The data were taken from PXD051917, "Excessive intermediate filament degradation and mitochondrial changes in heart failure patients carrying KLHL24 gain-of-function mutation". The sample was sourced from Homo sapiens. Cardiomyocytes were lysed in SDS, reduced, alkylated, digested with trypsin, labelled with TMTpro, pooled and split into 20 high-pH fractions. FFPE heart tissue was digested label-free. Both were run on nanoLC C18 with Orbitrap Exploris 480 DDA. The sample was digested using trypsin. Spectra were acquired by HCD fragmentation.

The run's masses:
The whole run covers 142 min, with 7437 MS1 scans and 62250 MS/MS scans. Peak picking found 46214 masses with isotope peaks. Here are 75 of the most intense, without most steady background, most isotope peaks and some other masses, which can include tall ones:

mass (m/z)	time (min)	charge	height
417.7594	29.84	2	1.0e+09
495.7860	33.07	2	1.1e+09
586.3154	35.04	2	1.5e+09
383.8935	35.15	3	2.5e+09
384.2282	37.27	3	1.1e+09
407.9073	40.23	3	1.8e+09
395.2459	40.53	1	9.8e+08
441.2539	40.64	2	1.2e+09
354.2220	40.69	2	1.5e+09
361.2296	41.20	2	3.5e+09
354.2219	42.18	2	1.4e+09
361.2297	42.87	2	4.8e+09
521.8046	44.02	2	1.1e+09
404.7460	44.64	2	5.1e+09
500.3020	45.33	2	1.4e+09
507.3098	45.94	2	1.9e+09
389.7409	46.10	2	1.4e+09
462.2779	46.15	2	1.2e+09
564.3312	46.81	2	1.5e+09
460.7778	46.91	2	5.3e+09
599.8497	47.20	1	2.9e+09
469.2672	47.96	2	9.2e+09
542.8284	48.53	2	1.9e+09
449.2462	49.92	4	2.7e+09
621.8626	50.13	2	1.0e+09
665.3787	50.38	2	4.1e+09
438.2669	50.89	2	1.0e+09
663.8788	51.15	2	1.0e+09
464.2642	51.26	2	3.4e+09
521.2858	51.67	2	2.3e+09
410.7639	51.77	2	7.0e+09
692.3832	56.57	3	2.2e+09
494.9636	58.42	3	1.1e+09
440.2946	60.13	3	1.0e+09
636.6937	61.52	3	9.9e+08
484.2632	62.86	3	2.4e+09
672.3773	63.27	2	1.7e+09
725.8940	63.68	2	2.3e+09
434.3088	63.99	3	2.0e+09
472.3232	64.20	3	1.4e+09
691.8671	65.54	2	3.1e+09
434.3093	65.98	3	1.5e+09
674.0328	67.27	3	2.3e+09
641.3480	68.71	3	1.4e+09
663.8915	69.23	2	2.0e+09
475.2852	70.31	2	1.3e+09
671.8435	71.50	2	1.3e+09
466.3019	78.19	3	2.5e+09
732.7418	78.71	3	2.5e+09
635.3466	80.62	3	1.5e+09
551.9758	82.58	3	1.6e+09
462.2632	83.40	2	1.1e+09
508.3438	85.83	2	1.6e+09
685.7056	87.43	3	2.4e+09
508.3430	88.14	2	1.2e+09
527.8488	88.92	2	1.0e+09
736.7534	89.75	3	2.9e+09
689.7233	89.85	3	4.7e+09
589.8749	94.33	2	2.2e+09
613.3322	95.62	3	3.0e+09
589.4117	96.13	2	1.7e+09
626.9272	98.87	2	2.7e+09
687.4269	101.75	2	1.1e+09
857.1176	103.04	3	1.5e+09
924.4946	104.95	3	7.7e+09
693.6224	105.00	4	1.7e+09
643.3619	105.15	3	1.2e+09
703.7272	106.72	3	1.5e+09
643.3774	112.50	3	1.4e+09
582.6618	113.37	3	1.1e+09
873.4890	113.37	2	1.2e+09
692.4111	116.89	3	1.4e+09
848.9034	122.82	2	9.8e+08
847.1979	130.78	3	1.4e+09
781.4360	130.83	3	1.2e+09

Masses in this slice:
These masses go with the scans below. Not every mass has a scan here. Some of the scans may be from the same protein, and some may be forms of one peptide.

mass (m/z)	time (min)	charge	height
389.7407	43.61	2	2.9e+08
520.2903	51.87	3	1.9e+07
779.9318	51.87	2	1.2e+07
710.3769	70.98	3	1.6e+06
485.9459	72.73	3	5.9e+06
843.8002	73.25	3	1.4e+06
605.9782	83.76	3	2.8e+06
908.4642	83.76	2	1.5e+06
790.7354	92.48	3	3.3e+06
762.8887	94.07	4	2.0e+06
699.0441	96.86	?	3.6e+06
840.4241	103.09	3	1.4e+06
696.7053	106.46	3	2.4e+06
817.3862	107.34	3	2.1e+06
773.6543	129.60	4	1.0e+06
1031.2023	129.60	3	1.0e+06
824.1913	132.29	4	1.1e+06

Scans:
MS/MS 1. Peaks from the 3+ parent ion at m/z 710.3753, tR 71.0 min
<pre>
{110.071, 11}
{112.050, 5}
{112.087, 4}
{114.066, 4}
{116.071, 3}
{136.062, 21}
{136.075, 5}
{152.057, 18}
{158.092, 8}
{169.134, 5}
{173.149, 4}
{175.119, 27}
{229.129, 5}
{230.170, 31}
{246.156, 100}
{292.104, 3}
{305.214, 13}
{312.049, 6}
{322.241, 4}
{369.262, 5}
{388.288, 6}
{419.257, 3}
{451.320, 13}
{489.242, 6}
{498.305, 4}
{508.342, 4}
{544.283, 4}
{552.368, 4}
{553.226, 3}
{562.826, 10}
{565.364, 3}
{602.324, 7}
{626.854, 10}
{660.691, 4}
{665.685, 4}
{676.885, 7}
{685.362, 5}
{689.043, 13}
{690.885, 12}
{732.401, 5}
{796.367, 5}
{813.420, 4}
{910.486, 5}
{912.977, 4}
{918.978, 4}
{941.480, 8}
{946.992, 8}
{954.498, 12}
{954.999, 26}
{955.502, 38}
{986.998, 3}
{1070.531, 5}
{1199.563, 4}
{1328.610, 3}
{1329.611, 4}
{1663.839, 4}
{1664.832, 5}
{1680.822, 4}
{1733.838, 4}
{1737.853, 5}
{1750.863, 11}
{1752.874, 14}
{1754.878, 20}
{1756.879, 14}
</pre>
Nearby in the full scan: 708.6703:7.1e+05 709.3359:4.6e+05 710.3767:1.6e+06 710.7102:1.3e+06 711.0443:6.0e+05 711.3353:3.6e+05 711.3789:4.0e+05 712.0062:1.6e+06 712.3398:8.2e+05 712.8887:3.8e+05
Ion assignments:
m/z 112.087: imm R-NH3
m/z 158.092: y1-NH3
m/z 175.119: y1
m/z 229.129: y2-NH3
m/z 246.156: y2
m/z 305.214: tag ion
m/z 369.262: b1 2+
m/z 489.242: y4
m/z 498.305: b3 2+
m/z 562.826: b4 2+
m/z 602.324: y5
m/z 626.854: b5 2+
m/z 685.362: y6-CH4SO
m/z 689.043: precursor-CH4SO 3+
m/z 690.885: b6 2+
m/z 813.420: y7-CH4SO
m/z 941.480: y8-CH4SO
m/z 1199.563: y10-CH4SO
m/z 1328.610: y11-CH4SO
m/z 1329.611: y11-CH4SO iso1
What it could be: {"[TMTpro]-K[TMTpro]EEEQQM[Oxidation]LQDAR": "confident, 99%"}

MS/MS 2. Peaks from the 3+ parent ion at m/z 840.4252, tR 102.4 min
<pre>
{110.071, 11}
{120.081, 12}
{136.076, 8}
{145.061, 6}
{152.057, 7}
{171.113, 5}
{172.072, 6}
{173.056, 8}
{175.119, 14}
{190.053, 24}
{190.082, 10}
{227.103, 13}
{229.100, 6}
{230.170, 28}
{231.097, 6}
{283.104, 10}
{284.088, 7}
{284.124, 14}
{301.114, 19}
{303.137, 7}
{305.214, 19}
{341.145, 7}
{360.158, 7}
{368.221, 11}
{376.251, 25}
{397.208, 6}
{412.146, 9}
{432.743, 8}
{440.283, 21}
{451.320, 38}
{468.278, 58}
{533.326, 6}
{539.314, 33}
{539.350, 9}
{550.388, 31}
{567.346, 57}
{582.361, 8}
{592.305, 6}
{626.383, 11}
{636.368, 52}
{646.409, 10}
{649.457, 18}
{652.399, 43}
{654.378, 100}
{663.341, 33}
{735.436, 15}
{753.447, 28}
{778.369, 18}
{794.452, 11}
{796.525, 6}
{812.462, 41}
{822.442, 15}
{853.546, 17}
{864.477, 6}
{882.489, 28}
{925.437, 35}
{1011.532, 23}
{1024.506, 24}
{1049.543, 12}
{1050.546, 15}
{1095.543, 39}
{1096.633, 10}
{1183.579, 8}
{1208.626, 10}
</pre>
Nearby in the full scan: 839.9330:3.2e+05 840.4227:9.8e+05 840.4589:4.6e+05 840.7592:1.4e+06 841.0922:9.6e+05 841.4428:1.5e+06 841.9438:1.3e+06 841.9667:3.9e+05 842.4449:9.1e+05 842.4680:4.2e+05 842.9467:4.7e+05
Ion assignments:
m/z 120.081: imm F
m/z 136.076: imm Y
m/z 175.119: y1
m/z 301.114: internal N[Deamidated]GQ
m/z 305.214: tag ion
m/z 376.251: b1
m/z 539.314: b2
m/z 592.305: y5
m/z 652.399: b3
m/z 663.341: y6
m/z 735.436: b4-H2O
m/z 753.447: b4
m/z 778.369: y7
m/z 864.477: b5-H2O
m/z 882.489: b5
m/z 925.437: y8
m/z 1011.532: b6
m/z 1024.506: y9
m/z 1095.543: y10
m/z 1183.579: b8
m/z 1208.626: y11
What it could be: {"[TMTpro]-AYLTEEN[Deamidated]GQIAVFDATNTTR": "probable, 95%"}

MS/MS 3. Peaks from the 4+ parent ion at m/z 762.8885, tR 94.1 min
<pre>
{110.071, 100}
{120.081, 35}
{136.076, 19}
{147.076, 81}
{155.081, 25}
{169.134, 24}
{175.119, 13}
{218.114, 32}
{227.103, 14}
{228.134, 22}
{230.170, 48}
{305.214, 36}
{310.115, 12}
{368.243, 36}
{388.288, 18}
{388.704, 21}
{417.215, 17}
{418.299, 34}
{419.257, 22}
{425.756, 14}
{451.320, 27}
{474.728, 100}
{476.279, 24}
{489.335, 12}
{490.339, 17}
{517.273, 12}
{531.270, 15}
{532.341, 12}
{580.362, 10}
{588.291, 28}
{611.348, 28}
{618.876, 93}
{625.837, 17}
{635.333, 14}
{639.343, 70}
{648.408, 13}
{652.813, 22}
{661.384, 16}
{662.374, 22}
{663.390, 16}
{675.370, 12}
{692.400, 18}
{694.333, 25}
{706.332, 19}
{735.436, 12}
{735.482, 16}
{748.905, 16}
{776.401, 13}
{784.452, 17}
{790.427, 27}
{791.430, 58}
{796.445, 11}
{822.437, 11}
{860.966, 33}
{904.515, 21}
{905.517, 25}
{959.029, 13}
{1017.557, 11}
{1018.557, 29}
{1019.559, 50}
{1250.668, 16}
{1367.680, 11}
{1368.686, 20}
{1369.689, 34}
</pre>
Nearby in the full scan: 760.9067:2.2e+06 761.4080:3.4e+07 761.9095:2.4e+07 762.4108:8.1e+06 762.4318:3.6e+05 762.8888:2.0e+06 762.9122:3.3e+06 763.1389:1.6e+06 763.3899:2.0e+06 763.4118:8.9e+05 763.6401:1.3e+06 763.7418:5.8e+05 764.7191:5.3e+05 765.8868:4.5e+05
Ion assignments:
m/z 110.071: imm H
m/z 120.081: imm F
m/z 136.076: imm Y
m/z 228.134: internal LN
m/z 305.214: tag ion
m/z 310.115: internal HGD
m/z 368.243: y4 2+
m/z 388.704: b4 2+
m/z 417.215: b5 2+
m/z 419.257: b1
m/z 425.756: y5 2+
m/z 451.320: y1
m/z 474.728: b6 2+
m/z 476.279: b2
m/z 531.270: b7 2+
m/z 588.291: b8 2+
m/z 611.348: a3
m/z 625.837: y9 2+
m/z 639.343: b3
m/z 652.813: b9 2+
m/z 675.370: y10 2+
m/z 694.333: b10-H2O 2+
m/z 735.482: y4
m/z 748.905: y11 2+
m/z 776.401: b4
m/z 822.437: y12 2+
m/z 1250.668: y9
What it could be: {"[TMTpro]-NGYHGDLNETFFVGEVDDGARK[TMTpro]": "confident, 99%"}

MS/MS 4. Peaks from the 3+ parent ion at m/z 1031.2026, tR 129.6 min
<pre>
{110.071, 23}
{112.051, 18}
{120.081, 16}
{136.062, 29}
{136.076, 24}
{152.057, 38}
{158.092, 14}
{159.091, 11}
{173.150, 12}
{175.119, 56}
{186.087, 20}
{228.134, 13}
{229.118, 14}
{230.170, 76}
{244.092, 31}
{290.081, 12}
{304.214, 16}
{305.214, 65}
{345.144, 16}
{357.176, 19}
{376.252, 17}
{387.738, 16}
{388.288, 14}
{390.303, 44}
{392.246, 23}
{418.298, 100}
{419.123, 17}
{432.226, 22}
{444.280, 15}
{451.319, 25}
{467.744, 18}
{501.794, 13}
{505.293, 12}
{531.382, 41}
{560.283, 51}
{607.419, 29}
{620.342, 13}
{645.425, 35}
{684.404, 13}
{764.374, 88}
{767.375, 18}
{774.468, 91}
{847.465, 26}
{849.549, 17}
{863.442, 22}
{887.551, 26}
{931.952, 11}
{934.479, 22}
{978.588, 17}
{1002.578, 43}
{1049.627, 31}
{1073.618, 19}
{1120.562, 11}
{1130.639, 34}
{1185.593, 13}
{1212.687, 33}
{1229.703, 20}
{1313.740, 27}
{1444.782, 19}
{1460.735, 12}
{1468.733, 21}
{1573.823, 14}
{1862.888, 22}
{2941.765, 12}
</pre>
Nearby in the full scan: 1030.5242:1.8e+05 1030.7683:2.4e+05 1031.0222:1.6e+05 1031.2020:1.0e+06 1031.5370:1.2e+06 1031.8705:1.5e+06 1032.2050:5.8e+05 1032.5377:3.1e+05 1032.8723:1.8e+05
Ion assignments:
m/z 136.076: imm Y
m/z 158.092: y1-NH3
m/z 175.119: y1
m/z 228.134: internal LN
m/z 229.118: internal ID
m/z 244.092: internal NE
m/z 290.081: internal C[Carbamidomethyl]E
m/z 304.214: y2 2+
m/z 305.214: tag ion
m/z 357.176: internal LNE
m/z 390.303: a1
m/z 418.298: b1
m/z 419.123: internal C[Carbamidomethyl]EE
m/z 531.382: b2
m/z 607.419: y2
m/z 645.425: b3
m/z 774.468: b4
m/z 849.549: y4
m/z 887.551: b5
m/z 931.952: y12 2+
m/z 978.588: y5
m/z 1002.578: b6
m/z 1049.627: y6
m/z 1073.618: b7
m/z 1130.639: b8
m/z 1212.687: y7
m/z 1229.703: b9
m/z 1313.740: y8
m/z 1444.782: y9
m/z 1573.823: y10
m/z 1862.888: y12
What it could be: {"[TMTpro]-ILNEIDAGVC[Carbamidomethyl]EEMTYAEIEK[TMTpro]R": "confident, 99%"}
Further peaks fit a co-eluting peptide: [TMTpro]-AEGSDVANAVLDGADC[Carbamidomethyl]IM[Oxidation]LSGETAK[TMTpro]GDYPLEAVR, charge 4, m/z 1030.52; its peaks: b2 505.293, y6 684.404, b5 764.374, y7 847.465, b6 863.442, b7 934.479

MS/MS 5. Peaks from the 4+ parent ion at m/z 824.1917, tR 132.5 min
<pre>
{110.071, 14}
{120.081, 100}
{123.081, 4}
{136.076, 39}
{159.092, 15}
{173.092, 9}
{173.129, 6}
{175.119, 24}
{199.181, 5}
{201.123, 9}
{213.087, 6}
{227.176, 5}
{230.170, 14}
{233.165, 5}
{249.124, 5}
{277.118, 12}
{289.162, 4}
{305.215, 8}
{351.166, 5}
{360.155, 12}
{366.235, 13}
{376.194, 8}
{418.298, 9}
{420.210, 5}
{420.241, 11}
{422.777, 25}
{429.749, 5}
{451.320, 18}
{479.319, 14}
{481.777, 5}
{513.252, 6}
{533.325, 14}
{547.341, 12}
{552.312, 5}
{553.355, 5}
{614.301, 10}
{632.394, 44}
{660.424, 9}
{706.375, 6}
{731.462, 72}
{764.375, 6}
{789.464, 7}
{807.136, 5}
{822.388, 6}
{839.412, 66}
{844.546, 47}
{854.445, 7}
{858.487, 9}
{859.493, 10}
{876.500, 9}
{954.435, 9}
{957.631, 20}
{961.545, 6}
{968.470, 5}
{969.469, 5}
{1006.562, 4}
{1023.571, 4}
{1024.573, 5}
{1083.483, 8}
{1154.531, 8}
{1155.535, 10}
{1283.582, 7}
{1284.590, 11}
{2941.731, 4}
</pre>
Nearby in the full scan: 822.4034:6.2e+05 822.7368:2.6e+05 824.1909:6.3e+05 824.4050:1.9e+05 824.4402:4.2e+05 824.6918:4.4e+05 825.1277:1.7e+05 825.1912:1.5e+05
Ion assignments: nothing assigned
What it could be: no reliable match
Some peaks fit a peptide that may have been co-isolated: [TMTpro]-DLVVLLFETALLSSGFSLEDPQTHSNR, charge 4, m/z 823.94; its peaks: y1 175.119, y2 289.162, y3 376.194, y4 513.252, b2 533.325, y5 614.301, b3 632.394, b4 731.462, y7 839.412, b5 844.546, y8 954.435, b6 957.631, y9 1083.483

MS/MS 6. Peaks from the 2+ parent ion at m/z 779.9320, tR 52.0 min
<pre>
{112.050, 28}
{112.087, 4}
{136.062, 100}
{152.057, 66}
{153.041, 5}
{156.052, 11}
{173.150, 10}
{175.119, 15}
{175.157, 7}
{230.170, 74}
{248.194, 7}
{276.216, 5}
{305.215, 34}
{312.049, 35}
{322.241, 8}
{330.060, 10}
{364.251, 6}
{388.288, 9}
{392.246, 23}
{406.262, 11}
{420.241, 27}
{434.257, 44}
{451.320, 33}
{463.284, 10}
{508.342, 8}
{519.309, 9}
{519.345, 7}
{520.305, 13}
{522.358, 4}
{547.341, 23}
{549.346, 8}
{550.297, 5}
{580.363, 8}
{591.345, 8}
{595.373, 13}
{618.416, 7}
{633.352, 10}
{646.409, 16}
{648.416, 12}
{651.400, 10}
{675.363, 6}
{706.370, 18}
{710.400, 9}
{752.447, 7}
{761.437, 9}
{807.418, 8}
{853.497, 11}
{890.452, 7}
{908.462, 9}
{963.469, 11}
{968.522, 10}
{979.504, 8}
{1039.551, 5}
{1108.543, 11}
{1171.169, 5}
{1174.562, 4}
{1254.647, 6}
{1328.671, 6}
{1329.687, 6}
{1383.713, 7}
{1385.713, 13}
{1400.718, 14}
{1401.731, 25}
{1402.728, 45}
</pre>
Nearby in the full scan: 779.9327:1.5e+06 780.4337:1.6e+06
Ion assignments:
m/z 305.215: tag ion
m/z 364.251: a1
m/z 392.246: b1
m/z 451.320: y1
m/z 520.305: b2
m/z 580.363: y2
m/z 591.345: b3
m/z 651.400: y3
m/z 706.370: b4
m/z 752.447: y4
m/z 807.418: b5
m/z 853.497: y5
m/z 890.452: b6-H2O
m/z 908.462: b6
m/z 968.522: y6
m/z 979.504: b7
m/z 1039.551: y7
m/z 1108.543: b8
What it could be: {"[TMTpro]-SQADTTAEK[TMTpro]": "confident, 99%"}
Further peaks fit a co-eluting peptide: [TMTpro]-DVNSQDSGK[TMTpro], charge 2, m/z 779.42; its peaks: y2 508.342, b2 519.309, y3 595.373, b3 633.352, y4 710.400, b6 963.469

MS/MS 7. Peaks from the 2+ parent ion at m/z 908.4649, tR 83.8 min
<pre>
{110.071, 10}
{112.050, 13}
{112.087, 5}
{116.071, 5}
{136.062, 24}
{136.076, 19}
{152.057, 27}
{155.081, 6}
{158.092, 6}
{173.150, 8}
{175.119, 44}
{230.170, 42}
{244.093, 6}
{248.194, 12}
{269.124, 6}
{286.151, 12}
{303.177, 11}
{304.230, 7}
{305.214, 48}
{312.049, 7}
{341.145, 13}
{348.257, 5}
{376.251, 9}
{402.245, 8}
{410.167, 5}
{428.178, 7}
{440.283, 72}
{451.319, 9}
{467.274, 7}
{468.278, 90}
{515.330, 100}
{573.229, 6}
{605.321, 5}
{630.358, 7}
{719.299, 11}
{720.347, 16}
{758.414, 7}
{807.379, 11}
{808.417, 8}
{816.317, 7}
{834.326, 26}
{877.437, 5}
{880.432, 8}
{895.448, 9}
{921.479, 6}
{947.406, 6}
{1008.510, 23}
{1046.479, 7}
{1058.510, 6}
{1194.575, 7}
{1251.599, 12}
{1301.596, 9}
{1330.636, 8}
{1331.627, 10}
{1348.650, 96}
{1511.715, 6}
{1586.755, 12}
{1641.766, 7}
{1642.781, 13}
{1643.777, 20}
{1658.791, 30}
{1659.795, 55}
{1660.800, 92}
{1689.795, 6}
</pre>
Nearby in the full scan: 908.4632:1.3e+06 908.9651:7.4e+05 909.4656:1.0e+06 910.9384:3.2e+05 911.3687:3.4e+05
Ion assignments:
m/z 112.087: imm R-NH3
m/z 136.076: imm Y
m/z 155.081: internal PG
m/z 158.092: y1-NH3
m/z 175.119: y1
m/z 244.093: internal QD
m/z 286.151: y2-NH3
m/z 303.177: y2
m/z 305.214: tag ion
m/z 341.145: internal PGGE
m/z 402.245: y3
m/z 428.178: internal PGGES
m/z 440.283: a1
m/z 468.278: b1
m/z 515.330: y4
m/z 630.358: y5
m/z 758.414: y6
m/z 808.417: b5
m/z 877.437: b6-H2O
m/z 895.448: b6
m/z 921.479: y7
m/z 1008.510: y8
m/z 1058.510: b7
m/z 1194.575: y10
m/z 1251.599: y11
m/z 1301.596: b9
m/z 1330.636: y12-H2O
m/z 1331.627: y12-NH3
m/z 1348.650: y12
What it could be: {"[TMTpro]-YPGGESYQDLVQR": "confident, 99%"}

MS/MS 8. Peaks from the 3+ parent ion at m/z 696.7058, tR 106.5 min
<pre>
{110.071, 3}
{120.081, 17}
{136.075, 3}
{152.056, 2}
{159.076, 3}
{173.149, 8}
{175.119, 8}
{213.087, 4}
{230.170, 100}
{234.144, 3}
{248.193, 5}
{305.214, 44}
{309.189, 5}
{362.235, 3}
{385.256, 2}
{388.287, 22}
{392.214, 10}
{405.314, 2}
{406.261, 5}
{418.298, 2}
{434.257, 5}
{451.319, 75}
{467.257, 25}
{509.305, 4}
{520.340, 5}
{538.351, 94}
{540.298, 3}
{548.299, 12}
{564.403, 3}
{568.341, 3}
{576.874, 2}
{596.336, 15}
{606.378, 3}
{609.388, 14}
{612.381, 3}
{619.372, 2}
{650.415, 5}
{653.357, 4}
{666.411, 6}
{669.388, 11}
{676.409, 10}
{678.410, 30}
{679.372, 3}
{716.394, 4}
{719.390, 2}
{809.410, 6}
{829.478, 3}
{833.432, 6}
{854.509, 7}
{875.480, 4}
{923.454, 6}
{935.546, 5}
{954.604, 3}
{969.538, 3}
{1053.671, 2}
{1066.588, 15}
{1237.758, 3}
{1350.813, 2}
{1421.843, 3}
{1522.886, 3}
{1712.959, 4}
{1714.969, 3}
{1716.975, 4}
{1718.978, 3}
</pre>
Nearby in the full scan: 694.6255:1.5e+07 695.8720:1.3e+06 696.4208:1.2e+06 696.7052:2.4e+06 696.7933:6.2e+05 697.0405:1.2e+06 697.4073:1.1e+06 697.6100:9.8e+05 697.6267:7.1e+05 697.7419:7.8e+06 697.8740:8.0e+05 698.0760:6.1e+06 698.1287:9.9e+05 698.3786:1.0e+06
Ion assignments:
m/z 120.081: imm F
m/z 175.119: y1
m/z 305.214: tag ion
m/z 385.256: y3
m/z 406.261: a1
m/z 434.257: b1
m/z 548.299: b2
m/z 612.381: y5
m/z 809.410: b4
m/z 854.509: y7
m/z 923.454: b5
m/z 969.538: y8
m/z 1066.588: y9
What it could be: {"[TMTpro]-ENFNNVPDLELNPIR": "probable, 90%"}

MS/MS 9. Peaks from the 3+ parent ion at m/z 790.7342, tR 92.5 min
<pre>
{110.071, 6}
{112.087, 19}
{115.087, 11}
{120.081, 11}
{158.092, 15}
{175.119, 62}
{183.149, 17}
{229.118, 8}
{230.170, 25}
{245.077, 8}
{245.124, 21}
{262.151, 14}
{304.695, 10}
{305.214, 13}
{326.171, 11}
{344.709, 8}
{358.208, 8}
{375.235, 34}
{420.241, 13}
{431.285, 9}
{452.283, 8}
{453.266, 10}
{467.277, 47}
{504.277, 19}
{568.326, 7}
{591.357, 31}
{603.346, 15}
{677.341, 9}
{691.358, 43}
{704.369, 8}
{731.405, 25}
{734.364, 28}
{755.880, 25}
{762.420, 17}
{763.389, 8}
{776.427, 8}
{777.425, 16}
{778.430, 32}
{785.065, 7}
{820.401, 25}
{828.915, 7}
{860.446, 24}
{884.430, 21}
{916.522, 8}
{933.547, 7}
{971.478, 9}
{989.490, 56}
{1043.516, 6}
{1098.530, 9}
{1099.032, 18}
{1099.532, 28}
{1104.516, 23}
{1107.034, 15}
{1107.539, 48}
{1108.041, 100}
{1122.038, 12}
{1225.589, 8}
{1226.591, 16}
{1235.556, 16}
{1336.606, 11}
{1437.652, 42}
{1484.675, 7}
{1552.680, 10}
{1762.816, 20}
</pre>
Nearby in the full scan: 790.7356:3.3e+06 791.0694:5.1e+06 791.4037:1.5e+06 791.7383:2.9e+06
Ion assignments:
m/z 112.087: imm R-NH3
m/z 120.081: imm F
m/z 158.092: y1-NH3
m/z 175.119: y1
m/z 229.118: internal ID
m/z 245.077: internal DE
m/z 245.124: y2-NH3
m/z 262.151: y2
m/z 304.695: b2 2+
m/z 305.214: tag ion
m/z 326.171: internal PID
m/z 344.709: b3-NH3 2+
m/z 358.208: y3-NH3
m/z 375.235: y3
m/z 452.283: b1
m/z 467.277: b5 2+
m/z 504.277: y4
m/z 568.326: b7 2+
m/z 591.357: b2-NH3
m/z 603.346: y5
m/z 691.358: b9 2+
m/z 731.405: y6
m/z 755.880: b10 2+
m/z 785.065: precursor-NH3 3+
m/z 820.401: b11 2+
m/z 860.446: y7
m/z 884.430: b12 2+
m/z 916.522: b5-NH3
m/z 933.547: b5
m/z 971.478: y8-H2O
m/z 989.490: y8
m/z 1104.516: y9
m/z 1235.556: y10
m/z 1336.606: y11
m/z 1437.652: y12
m/z 1552.680: y13
m/z 1762.816: y15
What it could be: {"[TMTpro]-FRPIDTTMDEEQVELSR": "confident, 99%"}

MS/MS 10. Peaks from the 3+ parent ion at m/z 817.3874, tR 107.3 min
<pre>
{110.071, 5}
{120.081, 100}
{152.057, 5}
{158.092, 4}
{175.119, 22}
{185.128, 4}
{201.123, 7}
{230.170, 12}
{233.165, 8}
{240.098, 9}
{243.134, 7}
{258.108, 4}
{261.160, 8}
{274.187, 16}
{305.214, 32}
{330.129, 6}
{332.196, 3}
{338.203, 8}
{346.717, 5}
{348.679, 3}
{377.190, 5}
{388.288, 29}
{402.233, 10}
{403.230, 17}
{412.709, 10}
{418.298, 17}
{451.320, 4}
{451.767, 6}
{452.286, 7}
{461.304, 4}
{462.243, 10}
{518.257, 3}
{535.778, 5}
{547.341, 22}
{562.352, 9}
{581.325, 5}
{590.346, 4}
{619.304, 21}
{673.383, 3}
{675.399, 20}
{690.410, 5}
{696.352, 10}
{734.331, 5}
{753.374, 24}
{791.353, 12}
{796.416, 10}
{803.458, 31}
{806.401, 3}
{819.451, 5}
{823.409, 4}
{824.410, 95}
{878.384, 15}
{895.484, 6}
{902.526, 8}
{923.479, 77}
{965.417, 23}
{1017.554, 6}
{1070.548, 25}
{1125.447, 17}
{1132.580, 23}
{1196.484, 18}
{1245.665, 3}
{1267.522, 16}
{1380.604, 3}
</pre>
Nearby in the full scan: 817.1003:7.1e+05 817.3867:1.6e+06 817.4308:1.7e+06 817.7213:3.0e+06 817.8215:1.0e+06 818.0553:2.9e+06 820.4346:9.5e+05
Ion assignments:
m/z 120.081: imm F
m/z 158.092: y1-NH3
m/z 175.119: y1
m/z 185.128: internal LA
m/z 233.165: internal FL-CO
m/z 261.160: internal FL
m/z 274.187: y2
m/z 305.214: tag ion
m/z 332.196: internal FLA
m/z 403.230: y3
m/z 452.286: b1
m/z 518.257: y4
m/z 581.325: b2
m/z 619.304: y5
m/z 696.352: b3
m/z 734.331: y6
m/z 753.374: b4
m/z 791.353: y7
m/z 796.416: a5
m/z 806.401: b5-H2O
m/z 824.410: b5
m/z 878.384: y8
m/z 895.484: a6
m/z 923.479: b6
m/z 965.417: y9
m/z 1070.548: b7
m/z 1125.447: y10
m/z 1196.484: y11
m/z 1267.522: y12
m/z 1380.604: y13
What it could be: {"[TMTpro]-FEDGAVFLAAC[Carbamidomethyl]SSGDTDEVR": "confident, 99%"}

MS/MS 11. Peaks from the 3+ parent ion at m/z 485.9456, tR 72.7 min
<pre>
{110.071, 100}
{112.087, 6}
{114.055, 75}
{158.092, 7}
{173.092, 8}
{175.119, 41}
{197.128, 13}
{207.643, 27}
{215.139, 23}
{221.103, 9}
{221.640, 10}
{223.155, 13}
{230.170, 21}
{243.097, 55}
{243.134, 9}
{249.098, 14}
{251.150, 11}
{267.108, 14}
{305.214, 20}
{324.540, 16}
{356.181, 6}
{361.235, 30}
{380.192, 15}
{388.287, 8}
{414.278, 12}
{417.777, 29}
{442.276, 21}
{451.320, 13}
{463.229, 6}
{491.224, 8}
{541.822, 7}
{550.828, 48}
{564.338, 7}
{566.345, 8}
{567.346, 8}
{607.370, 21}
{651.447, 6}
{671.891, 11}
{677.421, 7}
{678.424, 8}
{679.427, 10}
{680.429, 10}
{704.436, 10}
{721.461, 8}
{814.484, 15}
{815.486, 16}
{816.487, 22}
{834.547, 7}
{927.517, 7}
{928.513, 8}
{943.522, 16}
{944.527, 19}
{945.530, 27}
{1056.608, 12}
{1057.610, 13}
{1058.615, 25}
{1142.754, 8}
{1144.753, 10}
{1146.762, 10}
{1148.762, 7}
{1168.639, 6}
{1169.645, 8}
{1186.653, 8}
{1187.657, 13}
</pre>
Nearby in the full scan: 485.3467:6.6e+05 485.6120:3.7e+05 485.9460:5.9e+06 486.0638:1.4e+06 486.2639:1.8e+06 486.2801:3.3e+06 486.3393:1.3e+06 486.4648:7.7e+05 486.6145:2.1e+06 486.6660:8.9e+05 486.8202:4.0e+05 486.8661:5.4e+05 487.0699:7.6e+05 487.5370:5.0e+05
Ion assignments:
m/z 110.071: imm H
m/z 112.087: imm R-NH3
m/z 114.055: b1
m/z 158.092: y1-NH3
m/z 175.119: y1
m/z 215.139: internal EL-CO
m/z 223.155: internal HL-CO
m/z 243.097: b2
m/z 243.134: internal EL
m/z 249.098: internal EH-H2O
m/z 251.150: internal HL
m/z 267.108: internal EH
m/z 305.214: tag ion
m/z 356.181: b3
m/z 361.235: y4 2+
m/z 380.192: internal LEH
m/z 417.777: y5 2+
m/z 541.822: y7-H2O 2+
m/z 550.828: y7 2+
m/z 607.370: y8 2+
m/z 671.891: y9 2+
m/z 704.436: y4-NH3
m/z 721.461: y4
m/z 834.547: y5
What it could be: {"[Acetyl]-AELEHLGGK[TMTpro]R": "confident, 99%"}

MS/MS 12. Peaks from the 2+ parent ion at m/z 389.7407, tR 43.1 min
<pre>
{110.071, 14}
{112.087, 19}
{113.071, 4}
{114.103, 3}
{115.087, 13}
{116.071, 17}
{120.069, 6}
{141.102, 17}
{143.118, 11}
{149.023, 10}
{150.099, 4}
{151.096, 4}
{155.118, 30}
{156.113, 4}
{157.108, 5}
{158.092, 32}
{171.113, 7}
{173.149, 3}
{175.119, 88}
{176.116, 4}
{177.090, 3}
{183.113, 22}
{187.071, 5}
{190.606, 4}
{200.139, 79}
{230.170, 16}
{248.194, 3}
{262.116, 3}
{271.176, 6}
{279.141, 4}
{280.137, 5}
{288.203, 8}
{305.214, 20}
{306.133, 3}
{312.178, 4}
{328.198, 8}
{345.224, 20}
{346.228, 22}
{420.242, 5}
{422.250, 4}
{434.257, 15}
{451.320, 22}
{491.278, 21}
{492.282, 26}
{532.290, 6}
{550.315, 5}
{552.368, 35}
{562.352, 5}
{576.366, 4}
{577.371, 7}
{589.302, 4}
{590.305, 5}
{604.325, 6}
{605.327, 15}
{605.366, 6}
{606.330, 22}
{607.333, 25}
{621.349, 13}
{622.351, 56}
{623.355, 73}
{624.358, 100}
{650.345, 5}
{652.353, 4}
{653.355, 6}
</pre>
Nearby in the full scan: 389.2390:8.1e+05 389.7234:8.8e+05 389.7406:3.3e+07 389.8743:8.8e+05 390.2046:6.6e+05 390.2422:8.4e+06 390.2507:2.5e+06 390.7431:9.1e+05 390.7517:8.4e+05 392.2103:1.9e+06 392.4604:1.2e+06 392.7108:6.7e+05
Ion assignments: nothing assigned
What it could be: unidentified

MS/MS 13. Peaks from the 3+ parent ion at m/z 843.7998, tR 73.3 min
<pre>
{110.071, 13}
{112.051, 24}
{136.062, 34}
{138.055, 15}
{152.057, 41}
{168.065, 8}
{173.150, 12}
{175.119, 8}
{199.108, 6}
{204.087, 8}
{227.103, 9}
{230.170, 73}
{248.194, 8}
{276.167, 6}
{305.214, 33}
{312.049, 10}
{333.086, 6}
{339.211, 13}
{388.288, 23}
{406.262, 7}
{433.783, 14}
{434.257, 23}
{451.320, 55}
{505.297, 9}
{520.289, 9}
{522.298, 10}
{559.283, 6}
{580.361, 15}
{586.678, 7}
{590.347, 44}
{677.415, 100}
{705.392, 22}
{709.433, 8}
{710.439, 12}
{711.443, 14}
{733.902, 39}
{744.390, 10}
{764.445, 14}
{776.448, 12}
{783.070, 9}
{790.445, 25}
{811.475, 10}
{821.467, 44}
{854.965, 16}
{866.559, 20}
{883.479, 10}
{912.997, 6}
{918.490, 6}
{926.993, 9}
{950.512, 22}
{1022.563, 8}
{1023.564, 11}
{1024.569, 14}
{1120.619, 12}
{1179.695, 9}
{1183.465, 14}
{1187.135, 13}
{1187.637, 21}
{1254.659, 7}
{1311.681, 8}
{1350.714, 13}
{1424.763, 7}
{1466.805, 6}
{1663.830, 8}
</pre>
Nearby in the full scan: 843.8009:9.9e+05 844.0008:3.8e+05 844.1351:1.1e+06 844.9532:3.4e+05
Ion assignments:
m/z 199.108: internal PT
m/z 227.103: internal PE
m/z 305.214: tag ion
m/z 339.211: y3 2+
m/z 406.262: a1
m/z 433.783: b2 2+
m/z 434.257: b1
m/z 451.320: y1
m/z 580.361: y2
m/z 590.347: b5 2+
m/z 677.415: y3
m/z 705.392: b7 2+
m/z 733.902: b8 2+
m/z 764.445: y4
m/z 790.445: b9 2+
m/z 821.467: y5
m/z 854.965: b10 2+
m/z 866.559: b2
m/z 883.479: b11 2+
m/z 926.993: b12 2+
m/z 950.512: y6
m/z 1120.619: y8
m/z 1179.695: b5
m/z 1350.714: y10
m/z 1466.805: b8
m/z 1663.830: y13
What it could be: {"[TMTpro]-EK[TMTpro]PTDTEGLEGSPEK[TMTpro]": "confident, 99%"}

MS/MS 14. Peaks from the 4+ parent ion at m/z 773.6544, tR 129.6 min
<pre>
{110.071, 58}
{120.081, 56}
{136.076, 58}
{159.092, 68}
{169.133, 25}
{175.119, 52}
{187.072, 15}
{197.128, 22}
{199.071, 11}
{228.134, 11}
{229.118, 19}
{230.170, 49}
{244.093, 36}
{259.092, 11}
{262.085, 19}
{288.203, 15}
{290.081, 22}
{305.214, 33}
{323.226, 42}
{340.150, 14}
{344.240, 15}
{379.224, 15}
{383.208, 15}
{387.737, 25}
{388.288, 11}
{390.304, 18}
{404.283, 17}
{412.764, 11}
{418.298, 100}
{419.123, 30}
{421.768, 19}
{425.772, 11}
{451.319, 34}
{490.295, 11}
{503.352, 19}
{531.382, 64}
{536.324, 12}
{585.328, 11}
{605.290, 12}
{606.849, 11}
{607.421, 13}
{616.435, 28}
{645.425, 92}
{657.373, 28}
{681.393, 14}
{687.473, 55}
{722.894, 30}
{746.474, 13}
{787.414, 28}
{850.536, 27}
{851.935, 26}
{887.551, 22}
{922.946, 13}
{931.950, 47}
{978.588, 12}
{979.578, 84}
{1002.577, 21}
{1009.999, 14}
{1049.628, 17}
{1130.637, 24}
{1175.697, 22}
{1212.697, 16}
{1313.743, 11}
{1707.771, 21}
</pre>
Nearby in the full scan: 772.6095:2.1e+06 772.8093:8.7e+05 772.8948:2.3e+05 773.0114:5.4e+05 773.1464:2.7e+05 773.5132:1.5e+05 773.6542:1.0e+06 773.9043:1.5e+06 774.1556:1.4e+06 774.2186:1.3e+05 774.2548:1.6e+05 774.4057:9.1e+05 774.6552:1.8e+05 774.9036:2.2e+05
The same neutral mass as scan 4, at another charge and at about the same time. Recurring here: scan 4's b8, y1, y2, y5, y6, y7, y8 and y12 2+.
Ion assignments:
m/z 136.076: imm Y
m/z 175.119: y1
m/z 187.072: internal DA
m/z 228.134: internal LN
m/z 229.118: internal ID
m/z 244.093: internal NE
m/z 259.092: internal EE
m/z 262.085: internal C[Carbamidomethyl]E-CO
m/z 290.081: internal C[Carbamidomethyl]E
m/z 305.214: tag ion
m/z 390.304: a1
m/z 418.298: b1
m/z 419.123: internal C[Carbamidomethyl]EE
m/z 531.382: b2
m/z 606.849: y7 2+
m/z 607.421: y2
m/z 645.425: b3
m/z 657.373: y8 2+
m/z 722.894: y9 2+
m/z 787.414: y10 2+
m/z 851.935: y11 2+
m/z 887.551: b5
m/z 922.946: y12-H2O 2+
m/z 931.950: y12 2+
m/z 978.588: y5
m/z 1002.577: b6
m/z 1009.999: y14 2+
m/z 1049.628: y6
m/z 1130.637: b8
m/z 1212.697: y7
m/z 1313.743: y8
What it could be: {"[TMTpro]-ILNEIDAGVC[Carbamidomethyl]EEMTYAEIEK[TMTpro]R": "confident, 99%"}

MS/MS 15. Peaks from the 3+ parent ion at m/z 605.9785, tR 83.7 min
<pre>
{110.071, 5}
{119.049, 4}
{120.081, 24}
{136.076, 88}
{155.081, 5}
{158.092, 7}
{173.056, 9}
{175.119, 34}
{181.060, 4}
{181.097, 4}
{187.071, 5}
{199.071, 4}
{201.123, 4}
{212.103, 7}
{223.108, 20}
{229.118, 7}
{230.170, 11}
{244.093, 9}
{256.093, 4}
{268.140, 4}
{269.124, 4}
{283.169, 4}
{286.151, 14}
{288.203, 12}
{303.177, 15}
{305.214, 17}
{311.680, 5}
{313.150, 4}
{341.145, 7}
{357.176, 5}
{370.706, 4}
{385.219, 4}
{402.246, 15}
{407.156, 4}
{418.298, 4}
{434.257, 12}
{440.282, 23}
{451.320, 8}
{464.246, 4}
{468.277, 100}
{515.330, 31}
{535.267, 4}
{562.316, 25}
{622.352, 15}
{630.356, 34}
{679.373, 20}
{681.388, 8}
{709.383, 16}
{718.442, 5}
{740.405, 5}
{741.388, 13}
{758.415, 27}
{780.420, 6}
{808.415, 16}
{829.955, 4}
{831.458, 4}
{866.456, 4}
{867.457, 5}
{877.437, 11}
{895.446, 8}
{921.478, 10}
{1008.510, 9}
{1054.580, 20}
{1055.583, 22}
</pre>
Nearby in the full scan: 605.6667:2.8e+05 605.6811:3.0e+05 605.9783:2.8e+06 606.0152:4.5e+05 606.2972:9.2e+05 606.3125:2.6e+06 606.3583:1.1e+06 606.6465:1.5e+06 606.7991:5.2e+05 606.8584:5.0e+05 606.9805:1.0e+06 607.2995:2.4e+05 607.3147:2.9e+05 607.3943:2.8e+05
Same neutral mass as scan 7, in a different charge state and at about the same time. The peaks in common include scan 7's y1, y2, y3, y4, y5, y6, y7 and y8.
Ion assignments:
m/z 136.076: imm Y
m/z 155.081: internal PG
m/z 158.092: y1-NH3
m/z 175.119: y1
m/z 187.071: internal GE
m/z 201.123: internal DL-CO
m/z 212.103: internal PGG
m/z 229.118: internal DL
m/z 244.093: internal QD
m/z 286.151: y2-NH3
m/z 303.177: y2
m/z 305.214: tag ion
m/z 341.145: internal PGGE
m/z 357.176: internal QDL
m/z 370.706: y6-H2O 2+
m/z 385.219: y3-NH3
m/z 402.246: y3
m/z 407.156: internal YQD
m/z 440.282: a1
m/z 468.277: b1
m/z 515.330: y4
m/z 622.352: b3
m/z 630.356: y5
m/z 679.373: b4
m/z 740.405: y6-H2O
m/z 741.388: y6-NH3
m/z 758.415: y6
m/z 780.420: a5
m/z 808.415: b5
m/z 867.457: a6
m/z 877.437: b6-H2O
m/z 895.446: b6
m/z 921.478: y7
m/z 1008.510: y8
What it could be: {"[TMTpro]-YPGGESYQDLVQR": "confident, 99%"}

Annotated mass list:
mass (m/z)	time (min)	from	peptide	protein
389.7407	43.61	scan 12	unassigned	-
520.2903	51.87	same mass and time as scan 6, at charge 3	[TMTpro]-SQADTTAEK[TMTpro]	PPP1R12B
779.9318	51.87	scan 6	[TMTpro]-SQADTTAEK[TMTpro]	PPP1R12B
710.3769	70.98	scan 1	[TMTpro]-K[TMTpro]EEEQQM[Oxidation]LQDAR	PPP1R12B
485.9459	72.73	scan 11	[Acetyl]-AELEHLGGK[TMTpro]R	PPP1R12B
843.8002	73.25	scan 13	[TMTpro]-EK[TMTpro]PTDTEGLEGSPEK[TMTpro]	PPP1R12B
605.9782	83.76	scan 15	[TMTpro]-YPGGESYQDLVQR	PFKFB2
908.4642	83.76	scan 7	[TMTpro]-YPGGESYQDLVQR	PFKFB2
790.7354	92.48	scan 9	[TMTpro]-FRPIDTTMDEEQVELSR	TESC
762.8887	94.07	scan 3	[TMTpro]-NGYHGDLNETFFVGEVDDGARK[TMTpro]	METAP1
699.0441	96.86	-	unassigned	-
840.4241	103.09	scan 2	[TMTpro]-AYLTEEN[Deamidated]GQIAVFDATNTTR	PFKFB2
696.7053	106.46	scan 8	[TMTpro]-ENFNNVPDLELNPIR	TESC
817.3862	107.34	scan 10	[TMTpro]-FEDGAVFLAAC[Carbamidomethyl]SSGDTDEVR	PPP1R12B
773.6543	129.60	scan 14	[TMTpro]-ILNEIDAGVC[Carbamidomethyl]EEMTYAEIEK[TMTpro]R	PFKFB2
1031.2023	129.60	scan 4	[TMTpro]-ILNEIDAGVC[Carbamidomethyl]EEMTYAEIEK[TMTpro]R	PFKFB2
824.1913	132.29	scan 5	unassigned	-

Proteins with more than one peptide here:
- Scans 1, 6, 10, 11 and 13: 5 peptides of Protein phosphatase 1 regulatory subunit 12B (PPP1R12B, O60237). These scans cover residues 2-11, 56-75, 189-200, 561-569 and 676-690 of its 982 residues.
- Scans 2, 4, 7, 14 and 15: 3 peptides of 6-phosphofructo-2-kinase/fructose-2,6-bisphosphatase 2 (PFKFB2, O60825). These scans cover residues 115-134, 323-343 and 360-372 of its 505 residues.
- Scans 8 and 9: 2 peptides of Calcineurin B homologous protein 3 (TESC, Q96BS2). These scans cover residues 45-59 and 95-111 of its 214 residues.